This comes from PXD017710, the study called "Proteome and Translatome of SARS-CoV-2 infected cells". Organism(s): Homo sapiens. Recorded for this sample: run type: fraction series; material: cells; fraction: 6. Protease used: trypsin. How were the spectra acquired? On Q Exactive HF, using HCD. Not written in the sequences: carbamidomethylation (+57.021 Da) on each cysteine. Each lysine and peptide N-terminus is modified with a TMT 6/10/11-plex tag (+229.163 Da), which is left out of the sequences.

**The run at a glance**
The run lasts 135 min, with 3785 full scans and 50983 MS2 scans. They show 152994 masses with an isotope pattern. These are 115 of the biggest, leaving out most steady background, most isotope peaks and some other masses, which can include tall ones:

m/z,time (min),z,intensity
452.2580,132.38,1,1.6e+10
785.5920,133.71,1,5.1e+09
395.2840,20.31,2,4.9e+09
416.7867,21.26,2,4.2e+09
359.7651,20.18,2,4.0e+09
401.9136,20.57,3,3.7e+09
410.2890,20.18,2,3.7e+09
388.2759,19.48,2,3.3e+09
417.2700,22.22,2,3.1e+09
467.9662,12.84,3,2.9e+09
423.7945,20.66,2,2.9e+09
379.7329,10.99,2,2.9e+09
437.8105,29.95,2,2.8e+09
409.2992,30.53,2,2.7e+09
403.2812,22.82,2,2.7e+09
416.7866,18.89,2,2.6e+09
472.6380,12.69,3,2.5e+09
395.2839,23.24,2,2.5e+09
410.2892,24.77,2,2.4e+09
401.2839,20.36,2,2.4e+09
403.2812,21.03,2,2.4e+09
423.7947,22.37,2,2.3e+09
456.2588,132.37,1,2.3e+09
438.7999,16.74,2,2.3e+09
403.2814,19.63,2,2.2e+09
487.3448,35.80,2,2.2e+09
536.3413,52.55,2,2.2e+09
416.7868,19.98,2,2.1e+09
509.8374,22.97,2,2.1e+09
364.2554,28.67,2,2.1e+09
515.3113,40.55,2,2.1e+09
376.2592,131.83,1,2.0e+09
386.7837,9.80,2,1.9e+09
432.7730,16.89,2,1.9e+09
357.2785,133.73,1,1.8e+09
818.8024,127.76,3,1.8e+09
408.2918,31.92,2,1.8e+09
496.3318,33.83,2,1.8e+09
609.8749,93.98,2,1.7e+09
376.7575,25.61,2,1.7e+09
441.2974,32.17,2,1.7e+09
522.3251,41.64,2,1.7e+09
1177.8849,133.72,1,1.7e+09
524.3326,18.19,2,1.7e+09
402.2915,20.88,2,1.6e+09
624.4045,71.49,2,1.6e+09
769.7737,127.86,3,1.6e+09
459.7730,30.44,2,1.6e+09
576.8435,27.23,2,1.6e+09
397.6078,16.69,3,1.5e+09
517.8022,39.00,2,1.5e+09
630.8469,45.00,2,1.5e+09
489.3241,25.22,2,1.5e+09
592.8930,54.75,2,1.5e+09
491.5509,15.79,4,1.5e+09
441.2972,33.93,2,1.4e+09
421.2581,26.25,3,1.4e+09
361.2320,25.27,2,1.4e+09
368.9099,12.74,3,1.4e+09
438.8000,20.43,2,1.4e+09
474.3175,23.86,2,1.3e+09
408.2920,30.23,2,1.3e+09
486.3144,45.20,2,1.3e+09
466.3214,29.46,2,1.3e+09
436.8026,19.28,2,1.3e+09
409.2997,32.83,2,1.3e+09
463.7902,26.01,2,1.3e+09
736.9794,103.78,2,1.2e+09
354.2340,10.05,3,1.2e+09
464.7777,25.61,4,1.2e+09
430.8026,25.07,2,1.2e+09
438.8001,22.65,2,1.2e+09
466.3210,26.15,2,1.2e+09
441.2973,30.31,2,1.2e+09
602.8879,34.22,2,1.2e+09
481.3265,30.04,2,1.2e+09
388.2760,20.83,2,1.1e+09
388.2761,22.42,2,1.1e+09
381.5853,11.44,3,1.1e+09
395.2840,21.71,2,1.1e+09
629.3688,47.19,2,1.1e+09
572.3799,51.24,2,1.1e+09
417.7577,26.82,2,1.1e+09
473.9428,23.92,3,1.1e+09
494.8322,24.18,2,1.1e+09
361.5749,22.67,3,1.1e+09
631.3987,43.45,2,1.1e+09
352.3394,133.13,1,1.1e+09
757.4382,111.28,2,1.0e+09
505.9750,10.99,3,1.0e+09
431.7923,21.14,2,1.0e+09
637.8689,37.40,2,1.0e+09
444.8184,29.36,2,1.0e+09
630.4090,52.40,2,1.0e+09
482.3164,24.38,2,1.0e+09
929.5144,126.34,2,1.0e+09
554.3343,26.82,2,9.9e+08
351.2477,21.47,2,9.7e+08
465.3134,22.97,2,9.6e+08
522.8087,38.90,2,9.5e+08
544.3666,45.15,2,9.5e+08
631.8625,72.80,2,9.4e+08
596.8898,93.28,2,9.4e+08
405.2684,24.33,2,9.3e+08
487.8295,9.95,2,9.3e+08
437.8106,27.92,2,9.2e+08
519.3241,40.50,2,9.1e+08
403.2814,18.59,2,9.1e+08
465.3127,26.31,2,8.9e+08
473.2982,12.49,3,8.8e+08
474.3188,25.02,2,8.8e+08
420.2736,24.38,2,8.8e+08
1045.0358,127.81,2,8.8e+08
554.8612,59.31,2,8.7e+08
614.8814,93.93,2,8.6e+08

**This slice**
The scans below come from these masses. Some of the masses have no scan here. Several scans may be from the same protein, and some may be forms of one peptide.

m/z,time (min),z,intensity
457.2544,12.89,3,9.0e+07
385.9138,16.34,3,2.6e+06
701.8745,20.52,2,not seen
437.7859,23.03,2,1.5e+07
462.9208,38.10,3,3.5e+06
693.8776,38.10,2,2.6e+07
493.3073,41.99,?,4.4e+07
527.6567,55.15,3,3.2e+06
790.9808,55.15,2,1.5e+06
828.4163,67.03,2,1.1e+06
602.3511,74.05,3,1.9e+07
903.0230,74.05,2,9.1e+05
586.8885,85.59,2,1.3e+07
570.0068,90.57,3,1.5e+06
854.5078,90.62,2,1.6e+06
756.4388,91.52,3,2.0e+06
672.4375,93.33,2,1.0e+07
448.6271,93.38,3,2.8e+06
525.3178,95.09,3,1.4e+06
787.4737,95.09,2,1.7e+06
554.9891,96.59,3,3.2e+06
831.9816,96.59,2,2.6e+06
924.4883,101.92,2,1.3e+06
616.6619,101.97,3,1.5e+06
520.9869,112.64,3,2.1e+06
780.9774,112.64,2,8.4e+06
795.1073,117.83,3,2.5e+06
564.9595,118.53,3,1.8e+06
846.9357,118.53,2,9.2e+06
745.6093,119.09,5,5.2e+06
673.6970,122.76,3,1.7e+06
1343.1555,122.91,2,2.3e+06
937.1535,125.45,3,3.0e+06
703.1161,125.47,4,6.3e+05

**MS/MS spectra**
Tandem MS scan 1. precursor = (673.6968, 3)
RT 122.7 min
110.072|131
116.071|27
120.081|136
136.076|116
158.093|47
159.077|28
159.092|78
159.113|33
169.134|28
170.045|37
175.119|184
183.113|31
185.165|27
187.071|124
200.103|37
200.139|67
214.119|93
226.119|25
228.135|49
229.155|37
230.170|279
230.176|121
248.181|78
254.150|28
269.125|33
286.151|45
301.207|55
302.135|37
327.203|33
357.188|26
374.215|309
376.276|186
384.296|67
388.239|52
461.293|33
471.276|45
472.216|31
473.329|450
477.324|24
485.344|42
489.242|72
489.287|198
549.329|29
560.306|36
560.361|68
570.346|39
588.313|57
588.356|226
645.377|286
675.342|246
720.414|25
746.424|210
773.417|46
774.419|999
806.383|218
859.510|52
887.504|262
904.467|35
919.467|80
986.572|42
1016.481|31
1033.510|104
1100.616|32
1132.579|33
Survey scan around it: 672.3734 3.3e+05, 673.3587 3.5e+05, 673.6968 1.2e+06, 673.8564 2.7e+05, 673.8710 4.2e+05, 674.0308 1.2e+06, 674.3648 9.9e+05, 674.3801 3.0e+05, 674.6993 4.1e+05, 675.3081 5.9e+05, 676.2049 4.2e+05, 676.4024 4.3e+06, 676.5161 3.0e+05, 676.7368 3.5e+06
Labelled peaks: y1 at 175.119; y3 at 374.215; y4 at 489.242; y5 at 588.313; y6 at 675.342; y7 at 806.383; y8 at 919.467; y9 at 1033.510; y10 at 1132.579; b1 at 301.207; b2 at 388.239; b3 at 489.287; b4 at 588.356; b5 at 645.377; b6 at 774.419; b7 at 887.504; b8 at 986.572; b9 at 1100.616; y1-17 at 158.093; y2-17 at 286.151; y3-17 at 357.188; y4-17 at 472.216; y9-17 at 1016.481; b3-18 at 471.276; b4-18 at 570.346; a3 at 461.293; a4 at 560.361; a6 at 746.424; a7 at 859.510; internal-GE-28 at 159.077; internal-GE at 187.071; internal-AQ at 200.103; internal-NL-28 at 200.139; internal-VN at 214.119; internal-NL at 228.135; internal-SVD at 302.135; internal-IVN at 327.203; cleaved tag at 230.170
Interpretation: ASTVGEIVNLMSVDAQR (99%)
From: ATP-binding cassette sub-family C member 3 (ABCC3, O15438)

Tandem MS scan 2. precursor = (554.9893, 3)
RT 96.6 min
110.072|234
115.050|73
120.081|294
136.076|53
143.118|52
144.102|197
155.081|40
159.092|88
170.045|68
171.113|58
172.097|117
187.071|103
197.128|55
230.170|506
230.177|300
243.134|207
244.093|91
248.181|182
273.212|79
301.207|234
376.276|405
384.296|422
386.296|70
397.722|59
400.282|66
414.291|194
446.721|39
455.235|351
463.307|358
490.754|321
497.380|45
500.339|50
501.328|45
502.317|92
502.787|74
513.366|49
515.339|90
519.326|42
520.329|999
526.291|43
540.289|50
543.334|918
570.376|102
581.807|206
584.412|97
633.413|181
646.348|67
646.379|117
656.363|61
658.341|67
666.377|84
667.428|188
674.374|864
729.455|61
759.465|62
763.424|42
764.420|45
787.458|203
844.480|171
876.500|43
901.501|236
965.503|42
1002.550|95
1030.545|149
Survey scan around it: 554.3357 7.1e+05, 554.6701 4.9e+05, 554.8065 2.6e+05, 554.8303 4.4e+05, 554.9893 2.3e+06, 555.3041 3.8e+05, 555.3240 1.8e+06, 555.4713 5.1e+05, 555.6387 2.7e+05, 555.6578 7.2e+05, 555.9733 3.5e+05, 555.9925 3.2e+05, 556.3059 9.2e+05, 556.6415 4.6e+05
Labelled peaks: y1 at 376.276; y2 at 463.307; y3 at 520.329; y4 at 633.413; y7 at 876.500; b1 at 301.207; b2 at 414.291; b3 at 543.334; b4 at 674.374; b5 at 787.458; b6 at 844.480; b7 at 901.501; b8 at 1030.545; y3-18 at 502.317; b4-18 at 656.363; a1 at 273.212; a2 at 386.296; a3 at 515.339; a4 at 646.379; a5 at 759.465; a8 at 1002.550; internal-GG at 115.050; internal-LG-28 at 143.118; internal-LG at 171.113; internal-GE at 187.071; internal-IE at 243.134; internal-GGE at 244.093; cleaved tag at 230.170
Interpretation: AIEMLGGELGSK (99%)
From: Fumarate hydratase, mitochondrial (FH, P07954)

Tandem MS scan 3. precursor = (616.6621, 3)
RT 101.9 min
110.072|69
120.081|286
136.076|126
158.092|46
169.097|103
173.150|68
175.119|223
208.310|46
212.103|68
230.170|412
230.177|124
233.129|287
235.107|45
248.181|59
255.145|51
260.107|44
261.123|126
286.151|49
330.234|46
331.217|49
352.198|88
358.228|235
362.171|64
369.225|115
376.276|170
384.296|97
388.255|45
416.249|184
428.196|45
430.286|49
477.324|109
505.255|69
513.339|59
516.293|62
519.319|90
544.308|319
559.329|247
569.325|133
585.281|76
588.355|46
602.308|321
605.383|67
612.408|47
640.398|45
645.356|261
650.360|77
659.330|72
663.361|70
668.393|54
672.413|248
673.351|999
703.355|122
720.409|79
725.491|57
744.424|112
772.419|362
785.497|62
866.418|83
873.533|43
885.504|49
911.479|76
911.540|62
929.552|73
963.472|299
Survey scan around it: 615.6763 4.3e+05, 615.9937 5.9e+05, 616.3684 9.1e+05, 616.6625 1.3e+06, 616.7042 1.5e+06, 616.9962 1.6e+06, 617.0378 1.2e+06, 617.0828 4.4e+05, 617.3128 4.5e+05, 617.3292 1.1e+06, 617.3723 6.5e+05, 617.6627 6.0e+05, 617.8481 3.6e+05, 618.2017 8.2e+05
Labelled peaks: y1 at 175.119; y4 at 505.255; y5 at 602.308; y6 at 703.355; y7 at 866.418; y8 at 963.472; b1 at 416.249; b2 at 544.308; b3 at 673.351; b4 at 772.419; b5 at 885.504; y1-17 at 158.092; y2-17 at 286.151; y5-17 at 585.281; a1 at 388.255; a3 at 645.356; a4 at 744.424; internal-PA at 169.097; internal-PY-28 at 233.129; internal-MQ at 260.107; internal-PY at 261.123; internal-PYT at 362.171; internal-PAMQ at 428.196; imm. Y at 136.076; cleaved tag at 230.170
Interpretation: WQEVIPYTPAMQR (99%)
From: Heme oxygenase 1 (HMOX1, P09601)

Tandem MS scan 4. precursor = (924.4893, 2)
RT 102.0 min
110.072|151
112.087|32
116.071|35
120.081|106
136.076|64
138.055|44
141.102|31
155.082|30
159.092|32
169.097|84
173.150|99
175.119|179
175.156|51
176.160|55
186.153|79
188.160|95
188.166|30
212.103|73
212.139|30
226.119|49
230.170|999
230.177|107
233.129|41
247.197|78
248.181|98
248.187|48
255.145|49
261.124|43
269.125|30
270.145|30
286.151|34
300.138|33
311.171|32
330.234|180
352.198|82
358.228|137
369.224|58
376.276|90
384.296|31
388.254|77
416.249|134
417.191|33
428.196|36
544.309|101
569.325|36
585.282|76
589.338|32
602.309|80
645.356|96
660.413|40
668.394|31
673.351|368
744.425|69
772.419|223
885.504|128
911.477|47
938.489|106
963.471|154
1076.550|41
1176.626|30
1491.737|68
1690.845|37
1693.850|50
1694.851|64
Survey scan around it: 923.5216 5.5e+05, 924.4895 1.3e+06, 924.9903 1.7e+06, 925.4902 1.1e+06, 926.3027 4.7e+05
The same neutral mass as scan 3, in a different charge state and at about the same time. Shared peaks include scan 3's b1, b2, b3, b4, b5, y1, y5 and y8.
Labelled peaks: y1 at 175.119; y5 at 602.309; y8 at 963.471; y9 at 1076.550; b1 at 416.249; b2 at 544.309; b3 at 673.351; b4 at 772.419; b5 at 885.504; y2-17 at 286.151; y3-17 at 417.191; y5-17 at 585.282; a1 at 388.254; a3 at 645.356; a4 at 744.425; internal-TPA at 270.145; internal-PAM at 300.138; internal-PAMQ at 428.196; imm. R-17 at 112.087; imm. Y at 136.076; imm. W at 159.092; cleaved tag at 230.170
Interpretation: WQEVIPYTPAMQR (99%)
From: Heme oxygenase 1 (HMOX1, P09601)

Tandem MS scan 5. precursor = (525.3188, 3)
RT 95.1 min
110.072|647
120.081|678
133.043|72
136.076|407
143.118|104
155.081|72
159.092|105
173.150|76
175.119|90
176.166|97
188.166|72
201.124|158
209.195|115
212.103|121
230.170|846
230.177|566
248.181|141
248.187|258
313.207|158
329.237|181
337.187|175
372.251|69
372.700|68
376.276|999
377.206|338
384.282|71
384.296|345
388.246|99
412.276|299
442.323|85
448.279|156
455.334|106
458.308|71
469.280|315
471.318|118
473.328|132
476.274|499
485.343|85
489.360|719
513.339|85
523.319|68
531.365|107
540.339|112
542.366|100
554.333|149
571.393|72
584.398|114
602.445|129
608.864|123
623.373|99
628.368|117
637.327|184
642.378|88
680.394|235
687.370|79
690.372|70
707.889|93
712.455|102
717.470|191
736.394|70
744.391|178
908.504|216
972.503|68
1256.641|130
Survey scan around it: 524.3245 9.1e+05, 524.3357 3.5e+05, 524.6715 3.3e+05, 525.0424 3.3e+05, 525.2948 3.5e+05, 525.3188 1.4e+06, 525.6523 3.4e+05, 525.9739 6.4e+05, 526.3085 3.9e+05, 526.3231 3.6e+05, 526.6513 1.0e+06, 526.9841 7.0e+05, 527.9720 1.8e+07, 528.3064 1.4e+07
Labelled peaks: y1 at 376.276; y2 at 489.360; y3 at 602.445; y4 at 717.470; b1 at 377.206; b2 at 476.274; b4 at 687.370; b5 at 744.391; b7 at 972.503; b2-64 at 412.276; b4-64 at 623.373; b5-64 at 680.394; b7-64 at 908.504; a2 at 448.279; cleaved tag at 230.170
Interpretation: M(ox)VPNGLDILK (99%)
From: Glycogen debranching enzyme (AGL, P35573)

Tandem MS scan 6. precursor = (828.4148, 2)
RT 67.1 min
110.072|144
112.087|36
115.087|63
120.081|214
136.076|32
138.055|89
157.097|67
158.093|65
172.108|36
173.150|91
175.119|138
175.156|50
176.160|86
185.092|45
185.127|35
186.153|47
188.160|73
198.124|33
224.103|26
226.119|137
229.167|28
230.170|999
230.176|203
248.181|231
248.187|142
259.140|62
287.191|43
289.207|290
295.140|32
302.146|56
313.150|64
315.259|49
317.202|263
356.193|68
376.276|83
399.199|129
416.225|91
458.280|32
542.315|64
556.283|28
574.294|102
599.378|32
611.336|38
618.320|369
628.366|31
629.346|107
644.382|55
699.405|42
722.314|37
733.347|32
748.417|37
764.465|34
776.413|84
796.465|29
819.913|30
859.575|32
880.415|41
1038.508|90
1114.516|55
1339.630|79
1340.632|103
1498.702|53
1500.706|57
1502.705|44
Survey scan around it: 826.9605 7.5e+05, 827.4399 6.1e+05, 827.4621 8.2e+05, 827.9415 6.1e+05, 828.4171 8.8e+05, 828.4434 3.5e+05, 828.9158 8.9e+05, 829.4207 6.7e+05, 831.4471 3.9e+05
Labelled peaks: y1 at 175.119; y4 at 416.225; y6 at 618.320; y7 at 733.347; y8 at 880.415; y10 at 1114.516; y12 at 1339.630; b1 at 317.202; b3 at 542.315; b4 at 629.346; b5 at 776.413; b7 at 1038.508; y1-17 at 158.093; y3-17 at 302.146; y4-17 at 399.199; b4-18 at 611.336; a1 at 289.207; a5 at 748.417; internal-PQS-18 at 295.140; internal-PQS at 313.150; internal-PQSFFD at 722.314; imm. R-17 at 112.087; imm. F at 120.081; cleaved tag at 230.170; y12 isotope at 1340.632
Interpretation: SPQSFFDTTPSGR (99%)
From: ATP-binding cassette sub-family C member 3 (ABCC3, O15438)

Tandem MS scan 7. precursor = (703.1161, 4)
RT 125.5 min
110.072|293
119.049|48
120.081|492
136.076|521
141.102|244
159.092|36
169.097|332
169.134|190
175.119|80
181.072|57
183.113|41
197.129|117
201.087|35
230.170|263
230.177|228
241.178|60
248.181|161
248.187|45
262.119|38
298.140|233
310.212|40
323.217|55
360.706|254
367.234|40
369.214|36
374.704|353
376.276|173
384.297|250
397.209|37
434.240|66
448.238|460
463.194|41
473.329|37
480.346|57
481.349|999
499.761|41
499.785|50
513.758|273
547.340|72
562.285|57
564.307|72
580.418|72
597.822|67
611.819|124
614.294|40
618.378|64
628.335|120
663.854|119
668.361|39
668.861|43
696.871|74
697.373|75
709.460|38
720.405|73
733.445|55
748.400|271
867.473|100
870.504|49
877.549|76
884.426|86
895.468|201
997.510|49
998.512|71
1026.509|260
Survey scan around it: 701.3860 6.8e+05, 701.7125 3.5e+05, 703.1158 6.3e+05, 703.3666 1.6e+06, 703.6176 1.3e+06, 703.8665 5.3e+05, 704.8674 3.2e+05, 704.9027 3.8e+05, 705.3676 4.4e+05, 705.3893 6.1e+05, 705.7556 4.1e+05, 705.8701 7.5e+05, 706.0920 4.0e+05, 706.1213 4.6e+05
Labelled peaks: y1 at 175.119; y4 at 614.294; y7 at 884.426; y8 at 997.510; b4 at 733.445; b5 at 870.504; b6^2 at 499.785; b7^2 at 564.307; b8^2 at 628.335; b9^2 at 663.854; imm. H at 110.072; imm. F at 120.081; imm. Y at 136.076; cleaved tag at 230.170
Interpretation: LINYHQEQAVNCLLGNVFYER (99%)
From: Glycogen debranching enzyme (AGL, P35573)

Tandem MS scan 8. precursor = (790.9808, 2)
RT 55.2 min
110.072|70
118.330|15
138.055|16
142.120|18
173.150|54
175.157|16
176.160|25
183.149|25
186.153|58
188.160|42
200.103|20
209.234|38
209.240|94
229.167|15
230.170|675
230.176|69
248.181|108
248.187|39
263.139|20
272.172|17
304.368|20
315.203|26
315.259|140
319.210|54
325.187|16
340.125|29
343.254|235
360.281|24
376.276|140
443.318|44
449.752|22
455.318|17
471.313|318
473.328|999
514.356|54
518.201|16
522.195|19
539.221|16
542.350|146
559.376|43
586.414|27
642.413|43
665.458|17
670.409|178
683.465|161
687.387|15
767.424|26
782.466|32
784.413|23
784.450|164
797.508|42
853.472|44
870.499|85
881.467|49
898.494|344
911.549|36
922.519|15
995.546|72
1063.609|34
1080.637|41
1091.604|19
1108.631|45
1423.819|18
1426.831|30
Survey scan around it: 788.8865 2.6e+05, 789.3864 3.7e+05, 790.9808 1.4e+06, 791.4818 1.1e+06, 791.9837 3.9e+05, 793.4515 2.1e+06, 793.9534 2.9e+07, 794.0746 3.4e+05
Labelled peaks: y1 at 376.276; y2 at 473.328; y3 at 586.414; y4 at 683.465; y5 at 797.508; y6 at 911.549; b1 at 343.254; b2 at 471.313; b3 at 542.350; b4 at 670.409; b5 at 784.450; b6 at 898.494; b7 at 995.546; b8 at 1108.631; y2-18 at 455.318; y4-18 at 665.458; b5-17 at 767.424; b6-17 at 881.467; b8-17 at 1091.604; a1 at 315.259; a2 at 443.318; a3 at 514.356; a4 at 642.413; a6 at 870.499; a8 at 1080.637; precursor-17^2 at 782.466; internal-QA at 200.103; internal-NPL at 325.187; cleaved tag at 230.170
Interpretation: LQAQNNPLPK (99%)
From: Mitochondrial glutathione transporter SLC25A40 (SLC25A40, Q8TBP6)

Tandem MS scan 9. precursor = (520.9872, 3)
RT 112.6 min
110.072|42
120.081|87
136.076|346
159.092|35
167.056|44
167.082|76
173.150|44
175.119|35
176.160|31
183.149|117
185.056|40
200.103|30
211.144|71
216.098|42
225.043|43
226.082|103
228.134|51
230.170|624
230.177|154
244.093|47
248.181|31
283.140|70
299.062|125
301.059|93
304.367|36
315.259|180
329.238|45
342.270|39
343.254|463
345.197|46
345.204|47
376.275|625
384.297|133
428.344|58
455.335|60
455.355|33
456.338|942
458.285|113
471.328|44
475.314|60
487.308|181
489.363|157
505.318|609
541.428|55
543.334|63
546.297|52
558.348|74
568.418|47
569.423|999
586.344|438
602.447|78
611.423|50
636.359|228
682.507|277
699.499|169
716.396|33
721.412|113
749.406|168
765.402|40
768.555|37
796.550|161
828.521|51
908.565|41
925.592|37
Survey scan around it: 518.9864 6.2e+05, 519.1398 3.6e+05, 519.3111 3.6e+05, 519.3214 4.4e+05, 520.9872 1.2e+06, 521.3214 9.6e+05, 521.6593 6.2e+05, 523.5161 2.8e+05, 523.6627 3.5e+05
Labelled peaks: y1 at 376.275; y2 at 505.318; y3 at 636.359; y4 at 765.402; b1 at 343.254; b2 at 456.338; b3 at 569.423; b4 at 682.507; b5 at 796.550; b6 at 925.592; y2-18 at 487.308; b6-17 at 908.565; a1 at 315.259; a2 at 428.344; a3 at 541.428; a5 at 768.555; internal-NE-28 at 216.098; internal-NE-18 at 226.082; internal-LN at 228.134; internal-NE at 244.093; cleaved tag at 230.170
Interpretation: ILLLNEMEK (99%)
From: Glycogen debranching enzyme (AGL, P35573)

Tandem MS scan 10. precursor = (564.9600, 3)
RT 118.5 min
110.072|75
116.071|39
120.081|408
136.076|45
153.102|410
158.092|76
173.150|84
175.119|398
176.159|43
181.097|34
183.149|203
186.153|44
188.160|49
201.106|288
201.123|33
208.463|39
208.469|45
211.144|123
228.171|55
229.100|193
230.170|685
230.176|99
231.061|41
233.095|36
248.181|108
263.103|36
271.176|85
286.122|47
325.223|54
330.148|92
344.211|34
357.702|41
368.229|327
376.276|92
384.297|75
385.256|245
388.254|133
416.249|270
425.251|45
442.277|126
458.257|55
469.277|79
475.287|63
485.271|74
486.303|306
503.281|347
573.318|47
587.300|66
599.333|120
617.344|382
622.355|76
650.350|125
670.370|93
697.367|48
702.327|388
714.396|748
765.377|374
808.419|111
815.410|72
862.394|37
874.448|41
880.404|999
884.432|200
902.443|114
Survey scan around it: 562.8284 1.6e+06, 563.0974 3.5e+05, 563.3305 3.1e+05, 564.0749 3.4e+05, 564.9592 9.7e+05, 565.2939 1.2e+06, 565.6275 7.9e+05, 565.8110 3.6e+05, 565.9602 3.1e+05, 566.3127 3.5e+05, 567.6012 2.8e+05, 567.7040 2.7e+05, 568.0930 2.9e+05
Labelled peaks: y1 at 175.119; y3 at 385.256; y4 at 486.303; y5 at 617.344; y6 at 714.396; y6^2 at 357.702; b1 at 416.249; b2 at 503.281; b3 at 650.350; b4 at 765.377; b5 at 880.404; y1-17 at 158.092; y2-17 at 271.176; y3-17 at 368.229; y4-17 at 469.277; y5-18 at 599.333; y6-17 at 697.367; b2-18 at 485.271; b5-18 at 862.394; a1 at 388.254; a2 at 475.287; a3 at 622.355; internal-PL-28 at 183.149; internal-PM-28 at 201.106; internal-PL at 211.144; internal-PM at 229.100; internal-DD at 231.061; internal-MT at 233.095; internal-FD at 263.103; internal-PMT at 330.148; imm. F at 120.081; cleaved tag at 230.170
Interpretation: WSFDDVPMTPLR (99%)
From: BRCA2 and CDKN1A-interacting protein (BCCIP, Q9P287)

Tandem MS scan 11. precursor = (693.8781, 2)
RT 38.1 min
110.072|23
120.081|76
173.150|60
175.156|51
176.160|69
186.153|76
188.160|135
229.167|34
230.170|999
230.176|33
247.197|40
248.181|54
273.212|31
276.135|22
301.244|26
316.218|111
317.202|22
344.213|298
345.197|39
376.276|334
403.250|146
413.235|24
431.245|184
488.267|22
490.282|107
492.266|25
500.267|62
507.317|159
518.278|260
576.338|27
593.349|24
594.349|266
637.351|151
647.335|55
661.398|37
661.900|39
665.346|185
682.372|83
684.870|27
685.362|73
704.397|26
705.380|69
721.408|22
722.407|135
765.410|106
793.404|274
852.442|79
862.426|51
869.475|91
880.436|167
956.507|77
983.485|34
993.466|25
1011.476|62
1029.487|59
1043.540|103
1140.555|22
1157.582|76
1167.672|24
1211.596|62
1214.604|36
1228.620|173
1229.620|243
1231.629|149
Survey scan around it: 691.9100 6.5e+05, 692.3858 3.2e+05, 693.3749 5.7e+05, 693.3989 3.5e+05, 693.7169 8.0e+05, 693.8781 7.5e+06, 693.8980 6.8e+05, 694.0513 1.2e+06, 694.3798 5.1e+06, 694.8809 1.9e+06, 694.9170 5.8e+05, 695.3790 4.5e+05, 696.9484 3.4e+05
Labelled peaks: y1 at 376.276; y2 at 507.317; y3 at 594.349; y4 at 722.407; y5 at 869.475; y6 at 956.507; y7 at 1043.540; b1 at 344.213; b2 at 431.245; b3 at 518.278; b4 at 665.346; b5 at 793.404; b6 at 880.436; b7 at 1011.476; y3-18 at 576.338; y4-18 at 704.397; y4-17 at 705.380; y5-17 at 852.442; b2-18 at 413.235; b3-18 at 500.267; b4-18 at 647.335; b6-18 at 862.426; b7-18 at 993.466; a1 at 316.218; a2 at 403.250; a3 at 490.282; a4 at 637.351; a5 at 765.410; a7 at 983.485; precursor-18^2 at 684.870; precursor-17^2 at 685.362; internal-FQ at 276.135; imm. F at 120.081; cleaved tag at 230.170
Interpretation: NSSFQSMK (99%)
From: Sulfotransferase 2A1 (SULT2A1, Q06520)

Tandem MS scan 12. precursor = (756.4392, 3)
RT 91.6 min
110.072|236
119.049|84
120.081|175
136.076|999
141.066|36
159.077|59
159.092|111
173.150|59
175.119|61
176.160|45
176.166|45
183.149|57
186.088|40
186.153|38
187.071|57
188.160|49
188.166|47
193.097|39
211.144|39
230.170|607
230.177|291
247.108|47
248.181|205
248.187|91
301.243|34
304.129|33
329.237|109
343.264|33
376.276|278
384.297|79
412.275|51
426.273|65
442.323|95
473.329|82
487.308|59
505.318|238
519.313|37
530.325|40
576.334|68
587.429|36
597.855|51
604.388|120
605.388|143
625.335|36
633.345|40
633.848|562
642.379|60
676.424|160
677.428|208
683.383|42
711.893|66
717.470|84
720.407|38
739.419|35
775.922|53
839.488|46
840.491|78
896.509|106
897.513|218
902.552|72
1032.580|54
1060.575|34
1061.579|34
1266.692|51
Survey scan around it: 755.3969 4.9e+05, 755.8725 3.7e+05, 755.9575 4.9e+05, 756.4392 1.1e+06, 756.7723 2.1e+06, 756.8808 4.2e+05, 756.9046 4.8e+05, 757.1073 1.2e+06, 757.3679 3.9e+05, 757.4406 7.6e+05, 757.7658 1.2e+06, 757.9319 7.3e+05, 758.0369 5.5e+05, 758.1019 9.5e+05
Labelled peaks: y1 at 376.276; y2 at 505.318; y3 at 604.388; y4 at 717.470; y6 at 902.552; b1 at 587.429; b3^2 at 426.273; b4^2 at 519.313; b5^2 at 576.334; b6 at 1266.692; b6^2 at 633.848; b7^2 at 683.383; b8^2 at 711.893; b9^2 at 775.922; y2-18 at 487.308; b6-17^2 at 625.335; internal-GQ at 186.088; imm. Y at 136.076; imm. W at 159.092; cleaved tag at 230.170
Interpretation: KYTWNDVGQLVEK (99%)
From: Glycogen debranching enzyme (AGL, P35573)

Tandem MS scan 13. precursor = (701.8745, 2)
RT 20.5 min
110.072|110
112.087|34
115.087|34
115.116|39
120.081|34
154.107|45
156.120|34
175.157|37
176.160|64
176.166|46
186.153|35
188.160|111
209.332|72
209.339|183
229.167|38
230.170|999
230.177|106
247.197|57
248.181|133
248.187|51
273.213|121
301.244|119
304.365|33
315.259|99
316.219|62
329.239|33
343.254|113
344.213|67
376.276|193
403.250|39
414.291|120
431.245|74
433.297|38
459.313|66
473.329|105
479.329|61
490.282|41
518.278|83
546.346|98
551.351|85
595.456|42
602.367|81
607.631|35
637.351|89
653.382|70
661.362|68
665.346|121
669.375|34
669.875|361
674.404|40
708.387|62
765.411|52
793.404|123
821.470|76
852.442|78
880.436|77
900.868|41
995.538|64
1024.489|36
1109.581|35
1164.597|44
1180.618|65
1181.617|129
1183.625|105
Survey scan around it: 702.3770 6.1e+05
Compared with scan 11, the neutral mass is about 15.99 Da heavier. Recurring here: that scan's b1, b2, b3, b4, b5, b6 and y1.
Labelled peaks: y1 at 376.276; b1 at 344.213; b2 at 431.245; b3 at 518.278; b4 at 665.346; b5 at 793.404; b6 at 880.436; y2-64 at 459.313; y3-64 at 546.346; y4-64 at 674.404; y5-64 at 821.470; y7-64 at 995.538; a1 at 316.219; a2 at 403.250; a3 at 490.282; a4 at 637.351; a5 at 765.411; a6 at 852.442; precursor-64^2 at 669.875; imm. F at 120.081; cleaved tag at 230.170
Interpretation: NSSFQSM(ox)K (99%)
From: Sulfotransferase 2A1 (SULT2A1, Q06520)

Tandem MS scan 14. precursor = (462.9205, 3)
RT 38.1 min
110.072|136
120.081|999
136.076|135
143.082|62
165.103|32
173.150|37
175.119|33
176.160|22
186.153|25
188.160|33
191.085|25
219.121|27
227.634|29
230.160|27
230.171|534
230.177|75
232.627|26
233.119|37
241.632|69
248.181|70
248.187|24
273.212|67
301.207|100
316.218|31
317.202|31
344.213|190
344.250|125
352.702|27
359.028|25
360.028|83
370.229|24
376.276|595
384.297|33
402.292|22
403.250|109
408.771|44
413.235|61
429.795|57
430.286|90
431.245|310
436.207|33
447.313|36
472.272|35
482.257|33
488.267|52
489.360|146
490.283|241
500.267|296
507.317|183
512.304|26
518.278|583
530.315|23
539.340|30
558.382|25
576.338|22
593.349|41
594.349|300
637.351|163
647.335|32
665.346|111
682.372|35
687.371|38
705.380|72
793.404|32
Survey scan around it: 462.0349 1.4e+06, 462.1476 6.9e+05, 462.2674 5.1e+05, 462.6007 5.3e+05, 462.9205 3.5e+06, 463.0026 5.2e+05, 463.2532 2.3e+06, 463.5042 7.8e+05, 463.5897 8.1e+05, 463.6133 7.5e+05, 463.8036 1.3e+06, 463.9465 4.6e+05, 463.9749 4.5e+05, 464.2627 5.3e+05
The same neutral mass as scan 11, in a different charge state and at about the same time. Shared peaks include scan 11's b1, b2, b3, b4, b5, y1, y2 and y3.
Labelled peaks: y1 at 376.276; y2 at 507.317; y3 at 594.349; b1 at 344.213; b2 at 431.245; b3 at 518.278; b4 at 665.346; b5 at 793.404; y3-18 at 576.338; y4-17 at 705.380; y4-18^2 at 352.702; b2-18 at 413.235; b3-18 at 500.267; b4-18 at 647.335; a1 at 316.218; a2 at 403.250; a3 at 490.283; a4 at 637.351; imm. F at 120.081; cleaved tag at 230.171
Interpretation: NSSFQSMK (99%)
From: Sulfotransferase 2A1 (SULT2A1, Q06520)

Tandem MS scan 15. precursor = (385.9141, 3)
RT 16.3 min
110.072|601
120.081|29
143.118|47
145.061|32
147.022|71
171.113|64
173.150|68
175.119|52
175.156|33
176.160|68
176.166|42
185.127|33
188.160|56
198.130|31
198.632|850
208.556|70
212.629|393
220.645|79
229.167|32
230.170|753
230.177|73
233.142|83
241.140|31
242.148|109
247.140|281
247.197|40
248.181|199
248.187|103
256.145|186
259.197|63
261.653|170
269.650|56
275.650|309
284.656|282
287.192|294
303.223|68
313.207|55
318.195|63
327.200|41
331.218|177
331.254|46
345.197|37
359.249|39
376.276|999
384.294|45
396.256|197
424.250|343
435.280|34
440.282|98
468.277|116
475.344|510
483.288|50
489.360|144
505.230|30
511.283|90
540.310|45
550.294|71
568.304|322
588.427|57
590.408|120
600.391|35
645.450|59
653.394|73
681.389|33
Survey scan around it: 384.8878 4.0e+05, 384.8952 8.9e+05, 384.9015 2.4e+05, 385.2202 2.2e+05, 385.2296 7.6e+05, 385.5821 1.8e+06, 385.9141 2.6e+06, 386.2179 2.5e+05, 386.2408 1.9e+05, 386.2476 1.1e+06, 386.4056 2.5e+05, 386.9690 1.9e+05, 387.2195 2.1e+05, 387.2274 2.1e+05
Labelled peaks: y1 at 376.276; y2 at 475.344; y3 at 588.427; y4 at 645.450; b1 at 287.192; b2 at 424.250; b2^2 at 212.629; b3 at 511.283; b3^2 at 256.145; b4 at 568.304; b4^2 at 284.656; b5 at 681.389; y1-17 at 359.249; b3-18^2 at 247.140; b4-18 at 550.294; b4-18^2 at 275.650; a1 at 259.197; a2 at 396.256; a3 at 483.288; a4 at 540.310; a5 at 653.394; internal-GL-28 at 143.118; internal-SG at 145.061; internal-GL at 171.113; imm. H at 110.072; cleaved tag at 230.170
Interpretation: GHSGLVK (99%)
From: Protein HIRA (HIRA, P54198)

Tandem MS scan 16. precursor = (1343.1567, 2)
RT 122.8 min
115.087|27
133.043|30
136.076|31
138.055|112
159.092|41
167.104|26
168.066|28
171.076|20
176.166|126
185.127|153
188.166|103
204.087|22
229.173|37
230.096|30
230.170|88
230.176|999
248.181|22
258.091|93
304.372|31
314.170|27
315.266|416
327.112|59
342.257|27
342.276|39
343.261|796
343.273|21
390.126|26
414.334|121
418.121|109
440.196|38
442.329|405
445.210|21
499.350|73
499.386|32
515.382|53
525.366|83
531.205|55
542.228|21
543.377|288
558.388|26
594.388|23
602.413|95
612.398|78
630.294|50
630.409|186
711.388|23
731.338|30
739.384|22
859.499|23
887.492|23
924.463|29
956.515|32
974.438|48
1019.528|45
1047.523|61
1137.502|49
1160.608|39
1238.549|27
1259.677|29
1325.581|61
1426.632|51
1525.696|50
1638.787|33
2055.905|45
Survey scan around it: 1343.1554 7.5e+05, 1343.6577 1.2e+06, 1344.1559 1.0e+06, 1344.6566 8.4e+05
Labelled peaks: -
Interpretation: unknown

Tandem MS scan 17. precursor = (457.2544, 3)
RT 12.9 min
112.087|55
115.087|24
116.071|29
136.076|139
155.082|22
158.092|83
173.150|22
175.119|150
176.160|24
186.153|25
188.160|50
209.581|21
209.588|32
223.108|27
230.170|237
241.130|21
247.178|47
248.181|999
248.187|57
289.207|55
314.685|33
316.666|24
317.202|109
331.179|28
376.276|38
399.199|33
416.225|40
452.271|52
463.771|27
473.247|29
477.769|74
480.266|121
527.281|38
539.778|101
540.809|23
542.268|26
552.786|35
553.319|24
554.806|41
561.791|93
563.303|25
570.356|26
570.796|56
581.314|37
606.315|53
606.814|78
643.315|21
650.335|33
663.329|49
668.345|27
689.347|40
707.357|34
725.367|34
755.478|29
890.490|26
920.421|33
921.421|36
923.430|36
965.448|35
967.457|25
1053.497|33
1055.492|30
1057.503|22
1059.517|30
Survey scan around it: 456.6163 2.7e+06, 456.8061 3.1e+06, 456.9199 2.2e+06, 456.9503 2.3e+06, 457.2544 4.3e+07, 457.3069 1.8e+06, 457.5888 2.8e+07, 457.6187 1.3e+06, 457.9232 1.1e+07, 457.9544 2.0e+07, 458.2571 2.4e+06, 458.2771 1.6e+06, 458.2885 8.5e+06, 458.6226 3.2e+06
Labelled peaks: -
Interpretation: unidentified

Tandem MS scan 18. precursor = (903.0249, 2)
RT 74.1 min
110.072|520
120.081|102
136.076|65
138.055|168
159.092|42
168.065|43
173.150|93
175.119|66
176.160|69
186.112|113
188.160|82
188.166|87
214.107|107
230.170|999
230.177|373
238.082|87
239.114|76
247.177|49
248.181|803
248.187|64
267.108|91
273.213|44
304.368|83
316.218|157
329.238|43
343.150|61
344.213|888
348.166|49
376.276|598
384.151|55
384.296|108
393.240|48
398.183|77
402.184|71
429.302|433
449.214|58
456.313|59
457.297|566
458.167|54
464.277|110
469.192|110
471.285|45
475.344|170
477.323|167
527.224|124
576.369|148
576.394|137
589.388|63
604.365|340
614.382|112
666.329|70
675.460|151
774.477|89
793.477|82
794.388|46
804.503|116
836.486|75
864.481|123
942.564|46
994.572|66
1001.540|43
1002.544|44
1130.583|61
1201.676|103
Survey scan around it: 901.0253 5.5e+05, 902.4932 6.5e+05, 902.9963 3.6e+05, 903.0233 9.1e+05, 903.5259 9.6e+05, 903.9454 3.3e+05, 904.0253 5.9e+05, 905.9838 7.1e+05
Labelled peaks: y1 at 376.276; y2 at 475.344; y3 at 576.394; y4 at 675.460; y5 at 804.503; y6^2 at 471.285; y8 at 1201.676; b1 at 344.213; b2 at 457.297; b3 at 604.365; b5 at 864.481; b6 at 1001.540; b7 at 1130.583; a1 at 316.218; a2 at 429.302; a3 at 576.369; a5 at 836.486; internal-HE-28 at 239.114; internal-HE at 267.108; internal-PYH at 398.183; internal-PYHE at 527.224; imm. H at 110.072; imm. F at 120.081; imm. Y at 136.076; cleaved tag at 230.170; b6 isotope at 1002.544
Interpretation: NIFPYHEVTVK (99%)
From: Glycogen debranching enzyme (AGL, P35573)

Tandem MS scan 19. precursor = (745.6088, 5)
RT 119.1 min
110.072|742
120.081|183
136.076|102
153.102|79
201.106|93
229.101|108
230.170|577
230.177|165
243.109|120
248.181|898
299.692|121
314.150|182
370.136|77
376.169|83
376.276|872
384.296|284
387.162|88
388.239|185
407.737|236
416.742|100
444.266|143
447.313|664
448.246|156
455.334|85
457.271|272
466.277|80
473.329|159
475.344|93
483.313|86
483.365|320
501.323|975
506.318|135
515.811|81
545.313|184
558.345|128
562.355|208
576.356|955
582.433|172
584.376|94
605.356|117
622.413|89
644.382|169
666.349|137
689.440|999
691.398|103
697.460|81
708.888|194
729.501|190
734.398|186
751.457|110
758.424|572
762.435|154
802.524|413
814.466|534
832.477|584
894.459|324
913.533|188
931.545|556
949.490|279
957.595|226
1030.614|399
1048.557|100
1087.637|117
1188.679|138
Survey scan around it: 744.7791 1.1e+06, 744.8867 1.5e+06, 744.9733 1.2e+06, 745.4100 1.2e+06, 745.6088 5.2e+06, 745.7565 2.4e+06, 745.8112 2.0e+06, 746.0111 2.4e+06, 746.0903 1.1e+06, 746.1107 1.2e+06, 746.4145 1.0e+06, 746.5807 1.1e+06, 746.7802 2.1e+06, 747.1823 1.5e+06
Labelled peaks: -
Interpretation: no confident match

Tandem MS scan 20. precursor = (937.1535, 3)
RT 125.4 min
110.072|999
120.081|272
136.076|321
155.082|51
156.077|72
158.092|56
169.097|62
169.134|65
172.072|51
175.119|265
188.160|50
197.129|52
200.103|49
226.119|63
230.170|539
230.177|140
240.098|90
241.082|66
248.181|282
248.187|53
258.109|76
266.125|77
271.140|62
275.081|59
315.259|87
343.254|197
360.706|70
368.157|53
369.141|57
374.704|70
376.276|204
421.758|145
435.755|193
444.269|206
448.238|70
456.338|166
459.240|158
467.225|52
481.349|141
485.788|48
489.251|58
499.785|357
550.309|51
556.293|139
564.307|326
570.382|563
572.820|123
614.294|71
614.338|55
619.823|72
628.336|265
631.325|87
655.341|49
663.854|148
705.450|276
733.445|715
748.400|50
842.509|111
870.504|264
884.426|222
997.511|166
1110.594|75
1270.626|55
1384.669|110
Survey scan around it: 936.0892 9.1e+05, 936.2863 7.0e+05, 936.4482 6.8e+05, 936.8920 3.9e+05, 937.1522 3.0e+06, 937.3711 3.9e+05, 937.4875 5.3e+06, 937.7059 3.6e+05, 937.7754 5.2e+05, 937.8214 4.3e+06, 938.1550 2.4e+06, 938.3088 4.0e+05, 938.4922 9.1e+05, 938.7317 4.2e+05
The same neutral mass as scan 7, in a different charge state and at about the same time. Shared peaks include that scan's b6^2, b7^2, b8^2, b9^2, y1, y4, y7 and y8.
Labelled peaks: y1 at 175.119; y3 at 467.225; y4 at 614.294; y7 at 884.426; y8 at 997.511; y9 at 1110.594; y10 at 1270.626; y11 at 1384.669; b1 at 343.254; b2 at 456.338; b3 at 570.382; b4 at 733.445; b5 at 870.504; b5^2 at 435.755; b6^2 at 499.785; b7^2 at 564.307; b8^2 at 628.336; b9^2 at 663.854; y1-17 at 158.092; b8-17^2 at 619.823; b9-17^2 at 655.341; a1 at 315.259; a4 at 705.450; a5 at 842.509; internal-GN at 172.072; internal-QA at 200.103; internal-QE-18 at 240.098; internal-QE at 258.109; internal-HQ at 266.125; internal-GNV at 271.140; internal-NC at 275.081; imm. H at 110.072; imm. F at 120.081; imm. Y at 136.076; cleaved tag at 230.170
Interpretation: LINYHQEQAVNCLLGNVFYER (99%)
From: Glycogen debranching enzyme (AGL, P35573)

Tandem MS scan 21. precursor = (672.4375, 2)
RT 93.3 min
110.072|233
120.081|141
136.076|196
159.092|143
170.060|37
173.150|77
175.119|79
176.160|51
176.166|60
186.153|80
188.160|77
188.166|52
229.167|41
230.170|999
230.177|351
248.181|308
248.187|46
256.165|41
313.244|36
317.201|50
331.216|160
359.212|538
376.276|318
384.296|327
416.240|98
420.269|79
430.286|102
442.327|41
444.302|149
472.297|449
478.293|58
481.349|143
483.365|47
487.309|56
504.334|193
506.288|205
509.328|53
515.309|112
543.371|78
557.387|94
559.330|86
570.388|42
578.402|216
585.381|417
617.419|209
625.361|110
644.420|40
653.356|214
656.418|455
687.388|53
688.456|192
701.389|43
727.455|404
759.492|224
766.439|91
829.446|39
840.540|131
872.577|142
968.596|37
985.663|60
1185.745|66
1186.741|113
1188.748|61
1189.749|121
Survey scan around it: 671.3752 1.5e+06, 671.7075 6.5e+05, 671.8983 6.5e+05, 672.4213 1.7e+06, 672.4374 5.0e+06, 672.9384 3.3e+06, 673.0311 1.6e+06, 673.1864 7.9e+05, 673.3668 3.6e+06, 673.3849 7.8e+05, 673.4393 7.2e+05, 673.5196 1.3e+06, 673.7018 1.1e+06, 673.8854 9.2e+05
Labelled peaks: y1 at 376.276; y2 at 504.334; y3 at 617.419; y4 at 688.456; y5 at 759.492; y6 at 872.577; y7 at 985.663; b1 at 359.212; b2 at 472.297; b3 at 585.381; b4 at 656.418; b5 at 727.455; b6 at 840.540; b7 at 968.596; y2-17 at 487.309; a1 at 331.216; a2 at 444.302; a3 at 557.387; internal-LAA at 256.165; cleaved tag at 230.170
Interpretation: ELLAALQK (99%)
From: Calcium homeostasis endoplasmic reticulum protein (CHERP, Q8IWX8)

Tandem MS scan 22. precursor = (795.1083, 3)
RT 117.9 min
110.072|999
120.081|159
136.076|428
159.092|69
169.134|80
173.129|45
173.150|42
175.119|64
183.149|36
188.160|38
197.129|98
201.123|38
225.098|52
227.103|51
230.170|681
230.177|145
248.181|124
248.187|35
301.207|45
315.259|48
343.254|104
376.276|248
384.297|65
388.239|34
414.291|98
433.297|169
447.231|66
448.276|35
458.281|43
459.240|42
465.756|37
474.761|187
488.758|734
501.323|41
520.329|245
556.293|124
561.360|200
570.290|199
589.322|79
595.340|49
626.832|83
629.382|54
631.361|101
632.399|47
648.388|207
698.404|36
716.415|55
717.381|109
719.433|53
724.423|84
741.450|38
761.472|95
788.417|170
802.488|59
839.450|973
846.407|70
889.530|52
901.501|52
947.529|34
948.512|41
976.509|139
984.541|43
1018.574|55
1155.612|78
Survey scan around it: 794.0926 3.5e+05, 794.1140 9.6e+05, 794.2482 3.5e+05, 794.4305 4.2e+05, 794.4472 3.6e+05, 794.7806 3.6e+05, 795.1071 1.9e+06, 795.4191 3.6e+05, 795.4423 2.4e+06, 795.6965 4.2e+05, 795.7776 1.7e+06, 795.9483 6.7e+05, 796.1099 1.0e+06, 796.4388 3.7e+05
Labelled peaks: y1 at 376.276; y2 at 433.297; y3 at 520.329; y4 at 648.388; y5 at 761.472; y6 at 889.530; y7 at 1018.574; b1 at 343.254; b2 at 414.291; b3 at 561.360; b4 at 724.423; b5 at 839.450; b6 at 976.509; b6^2 at 488.758; b7^2 at 570.290; b8^2 at 626.832; y4-17 at 631.361; a1 at 315.259; a6 at 948.512; imm. H at 110.072; imm. F at 120.081; imm. Y at 136.076; cleaved tag at 230.170
Interpretation: LAFYDHYLIEQIQSGK (99%)
From: Phospholipid-transporting ATPase IC (ATP8B1, O43520)

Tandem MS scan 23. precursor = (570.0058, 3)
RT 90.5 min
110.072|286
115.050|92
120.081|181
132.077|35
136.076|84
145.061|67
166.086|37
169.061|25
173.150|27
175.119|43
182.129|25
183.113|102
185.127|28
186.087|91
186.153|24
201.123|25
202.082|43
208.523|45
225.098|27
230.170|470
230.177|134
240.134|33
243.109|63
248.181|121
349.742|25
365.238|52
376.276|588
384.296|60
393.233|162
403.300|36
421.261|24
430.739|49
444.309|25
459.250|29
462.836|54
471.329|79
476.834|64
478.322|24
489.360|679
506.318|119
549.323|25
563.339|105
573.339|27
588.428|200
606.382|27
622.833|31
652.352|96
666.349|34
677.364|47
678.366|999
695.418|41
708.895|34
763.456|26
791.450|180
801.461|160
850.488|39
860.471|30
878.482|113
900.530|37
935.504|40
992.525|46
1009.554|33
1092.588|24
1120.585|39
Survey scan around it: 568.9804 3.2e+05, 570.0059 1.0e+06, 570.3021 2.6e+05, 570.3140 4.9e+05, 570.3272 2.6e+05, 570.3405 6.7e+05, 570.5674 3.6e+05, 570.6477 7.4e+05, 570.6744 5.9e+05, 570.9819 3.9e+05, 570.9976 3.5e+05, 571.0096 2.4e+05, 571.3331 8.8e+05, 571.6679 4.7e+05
Labelled peaks: y1 at 376.276; y2 at 489.360; y3 at 588.428; y9^2 at 573.339; b1 at 393.233; b2 at 506.318; b3 at 563.339; b4 at 678.366; b5 at 791.450; b6 at 878.482; b7 at 935.504; b8 at 992.525; b9 at 1120.585; y7-17 at 900.530; b6-18 at 860.471; a1 at 365.238; a2 at 478.322; a5 at 763.456; a6 at 850.488; a9 at 1092.588; internal-GG at 115.050; internal-SG at 145.061; internal-LS-18 at 183.113; internal-GQ at 186.087; internal-LS at 201.123; internal-SGG at 202.082; internal-GGQ at 243.109; imm. Y at 136.076; cleaved tag at 230.170
Interpretation: YLGDLSGGQVLK (99%)
From: Heme oxygenase 1 (HMOX1, P09601)

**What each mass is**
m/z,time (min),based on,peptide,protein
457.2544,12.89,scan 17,unknown,-
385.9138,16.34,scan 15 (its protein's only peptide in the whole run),GHSGLVK,HIRA (rests on one peptide)
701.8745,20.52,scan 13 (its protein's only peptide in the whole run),NSSFQSM(ox)K,SULT2A1 (rests on one peptide)
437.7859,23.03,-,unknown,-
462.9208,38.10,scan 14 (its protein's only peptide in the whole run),NSSFQSMK,SULT2A1 (rests on one peptide)
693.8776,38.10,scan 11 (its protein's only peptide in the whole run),NSSFQSMK,SULT2A1 (rests on one peptide)
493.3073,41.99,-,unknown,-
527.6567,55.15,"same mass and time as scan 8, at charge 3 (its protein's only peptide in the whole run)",LQAQNNPLPK,SLC25A40 (rests on one peptide)
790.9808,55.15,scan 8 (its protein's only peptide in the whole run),LQAQNNPLPK,SLC25A40 (rests on one peptide)
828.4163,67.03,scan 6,SPQSFFDTTPSGR,ABCC3
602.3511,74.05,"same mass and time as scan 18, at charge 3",NIFPYHEVTVK,AGL
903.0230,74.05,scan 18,NIFPYHEVTVK,AGL
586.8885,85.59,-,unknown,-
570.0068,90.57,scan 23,YLGDLSGGQVLK,HMOX1
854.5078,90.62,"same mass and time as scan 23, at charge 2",YLGDLSGGQVLK,HMOX1
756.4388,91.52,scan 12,KYTWNDVGQLVEK,AGL
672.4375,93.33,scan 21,ELLAALQK,CHERP
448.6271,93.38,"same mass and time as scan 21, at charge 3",ELLAALQK,CHERP
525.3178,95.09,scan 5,M(ox)VPNGLDILK,AGL
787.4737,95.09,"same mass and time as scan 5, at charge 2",M(ox)VPNGLDILK,AGL
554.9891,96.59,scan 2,AIEMLGGELGSK,FH
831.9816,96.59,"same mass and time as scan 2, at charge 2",AIEMLGGELGSK,FH
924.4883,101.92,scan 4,WQEVIPYTPAMQR,HMOX1
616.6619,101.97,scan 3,WQEVIPYTPAMQR,HMOX1
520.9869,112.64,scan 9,ILLLNEMEK,AGL
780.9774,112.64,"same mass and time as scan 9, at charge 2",ILLLNEMEK,AGL
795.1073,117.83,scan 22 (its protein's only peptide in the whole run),LAFYDHYLIEQIQSGK,ATP8B1 (rests on one peptide)
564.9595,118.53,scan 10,WSFDDVPMTPLR,BCCIP
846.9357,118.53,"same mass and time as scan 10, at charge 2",WSFDDVPMTPLR,BCCIP
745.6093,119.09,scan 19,unknown,-
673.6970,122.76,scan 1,ASTVGEIVNLMSVDAQR,ABCC3
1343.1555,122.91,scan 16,unknown,-
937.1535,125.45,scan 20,LINYHQEQAVNCLLGNVFYER,AGL
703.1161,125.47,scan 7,LINYHQEQAVNCLLGNVFYER,AGL

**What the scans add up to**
- Scans 1 and 6: 2 peptides of ATP-binding cassette sub-family C member 3 (ABCC3, O15438). These scans cover residues 403-419 and 1055-1067 of its 1527 residues.
- Scans 3, 4 and 23: 2 peptides of Heme oxygenase 1 (HMOX1, P09601). These scans cover residues 101-113 and 137-148 of its 288 residues.
- Scans 5, 7, 9, 12, 18 and 20: 5 peptides of Glycogen debranching enzyme (AGL, P35573). These scans cover residues 9-17, 191-203, 388-408, 1167-1176 and 1304-1314 of its 1532 residues.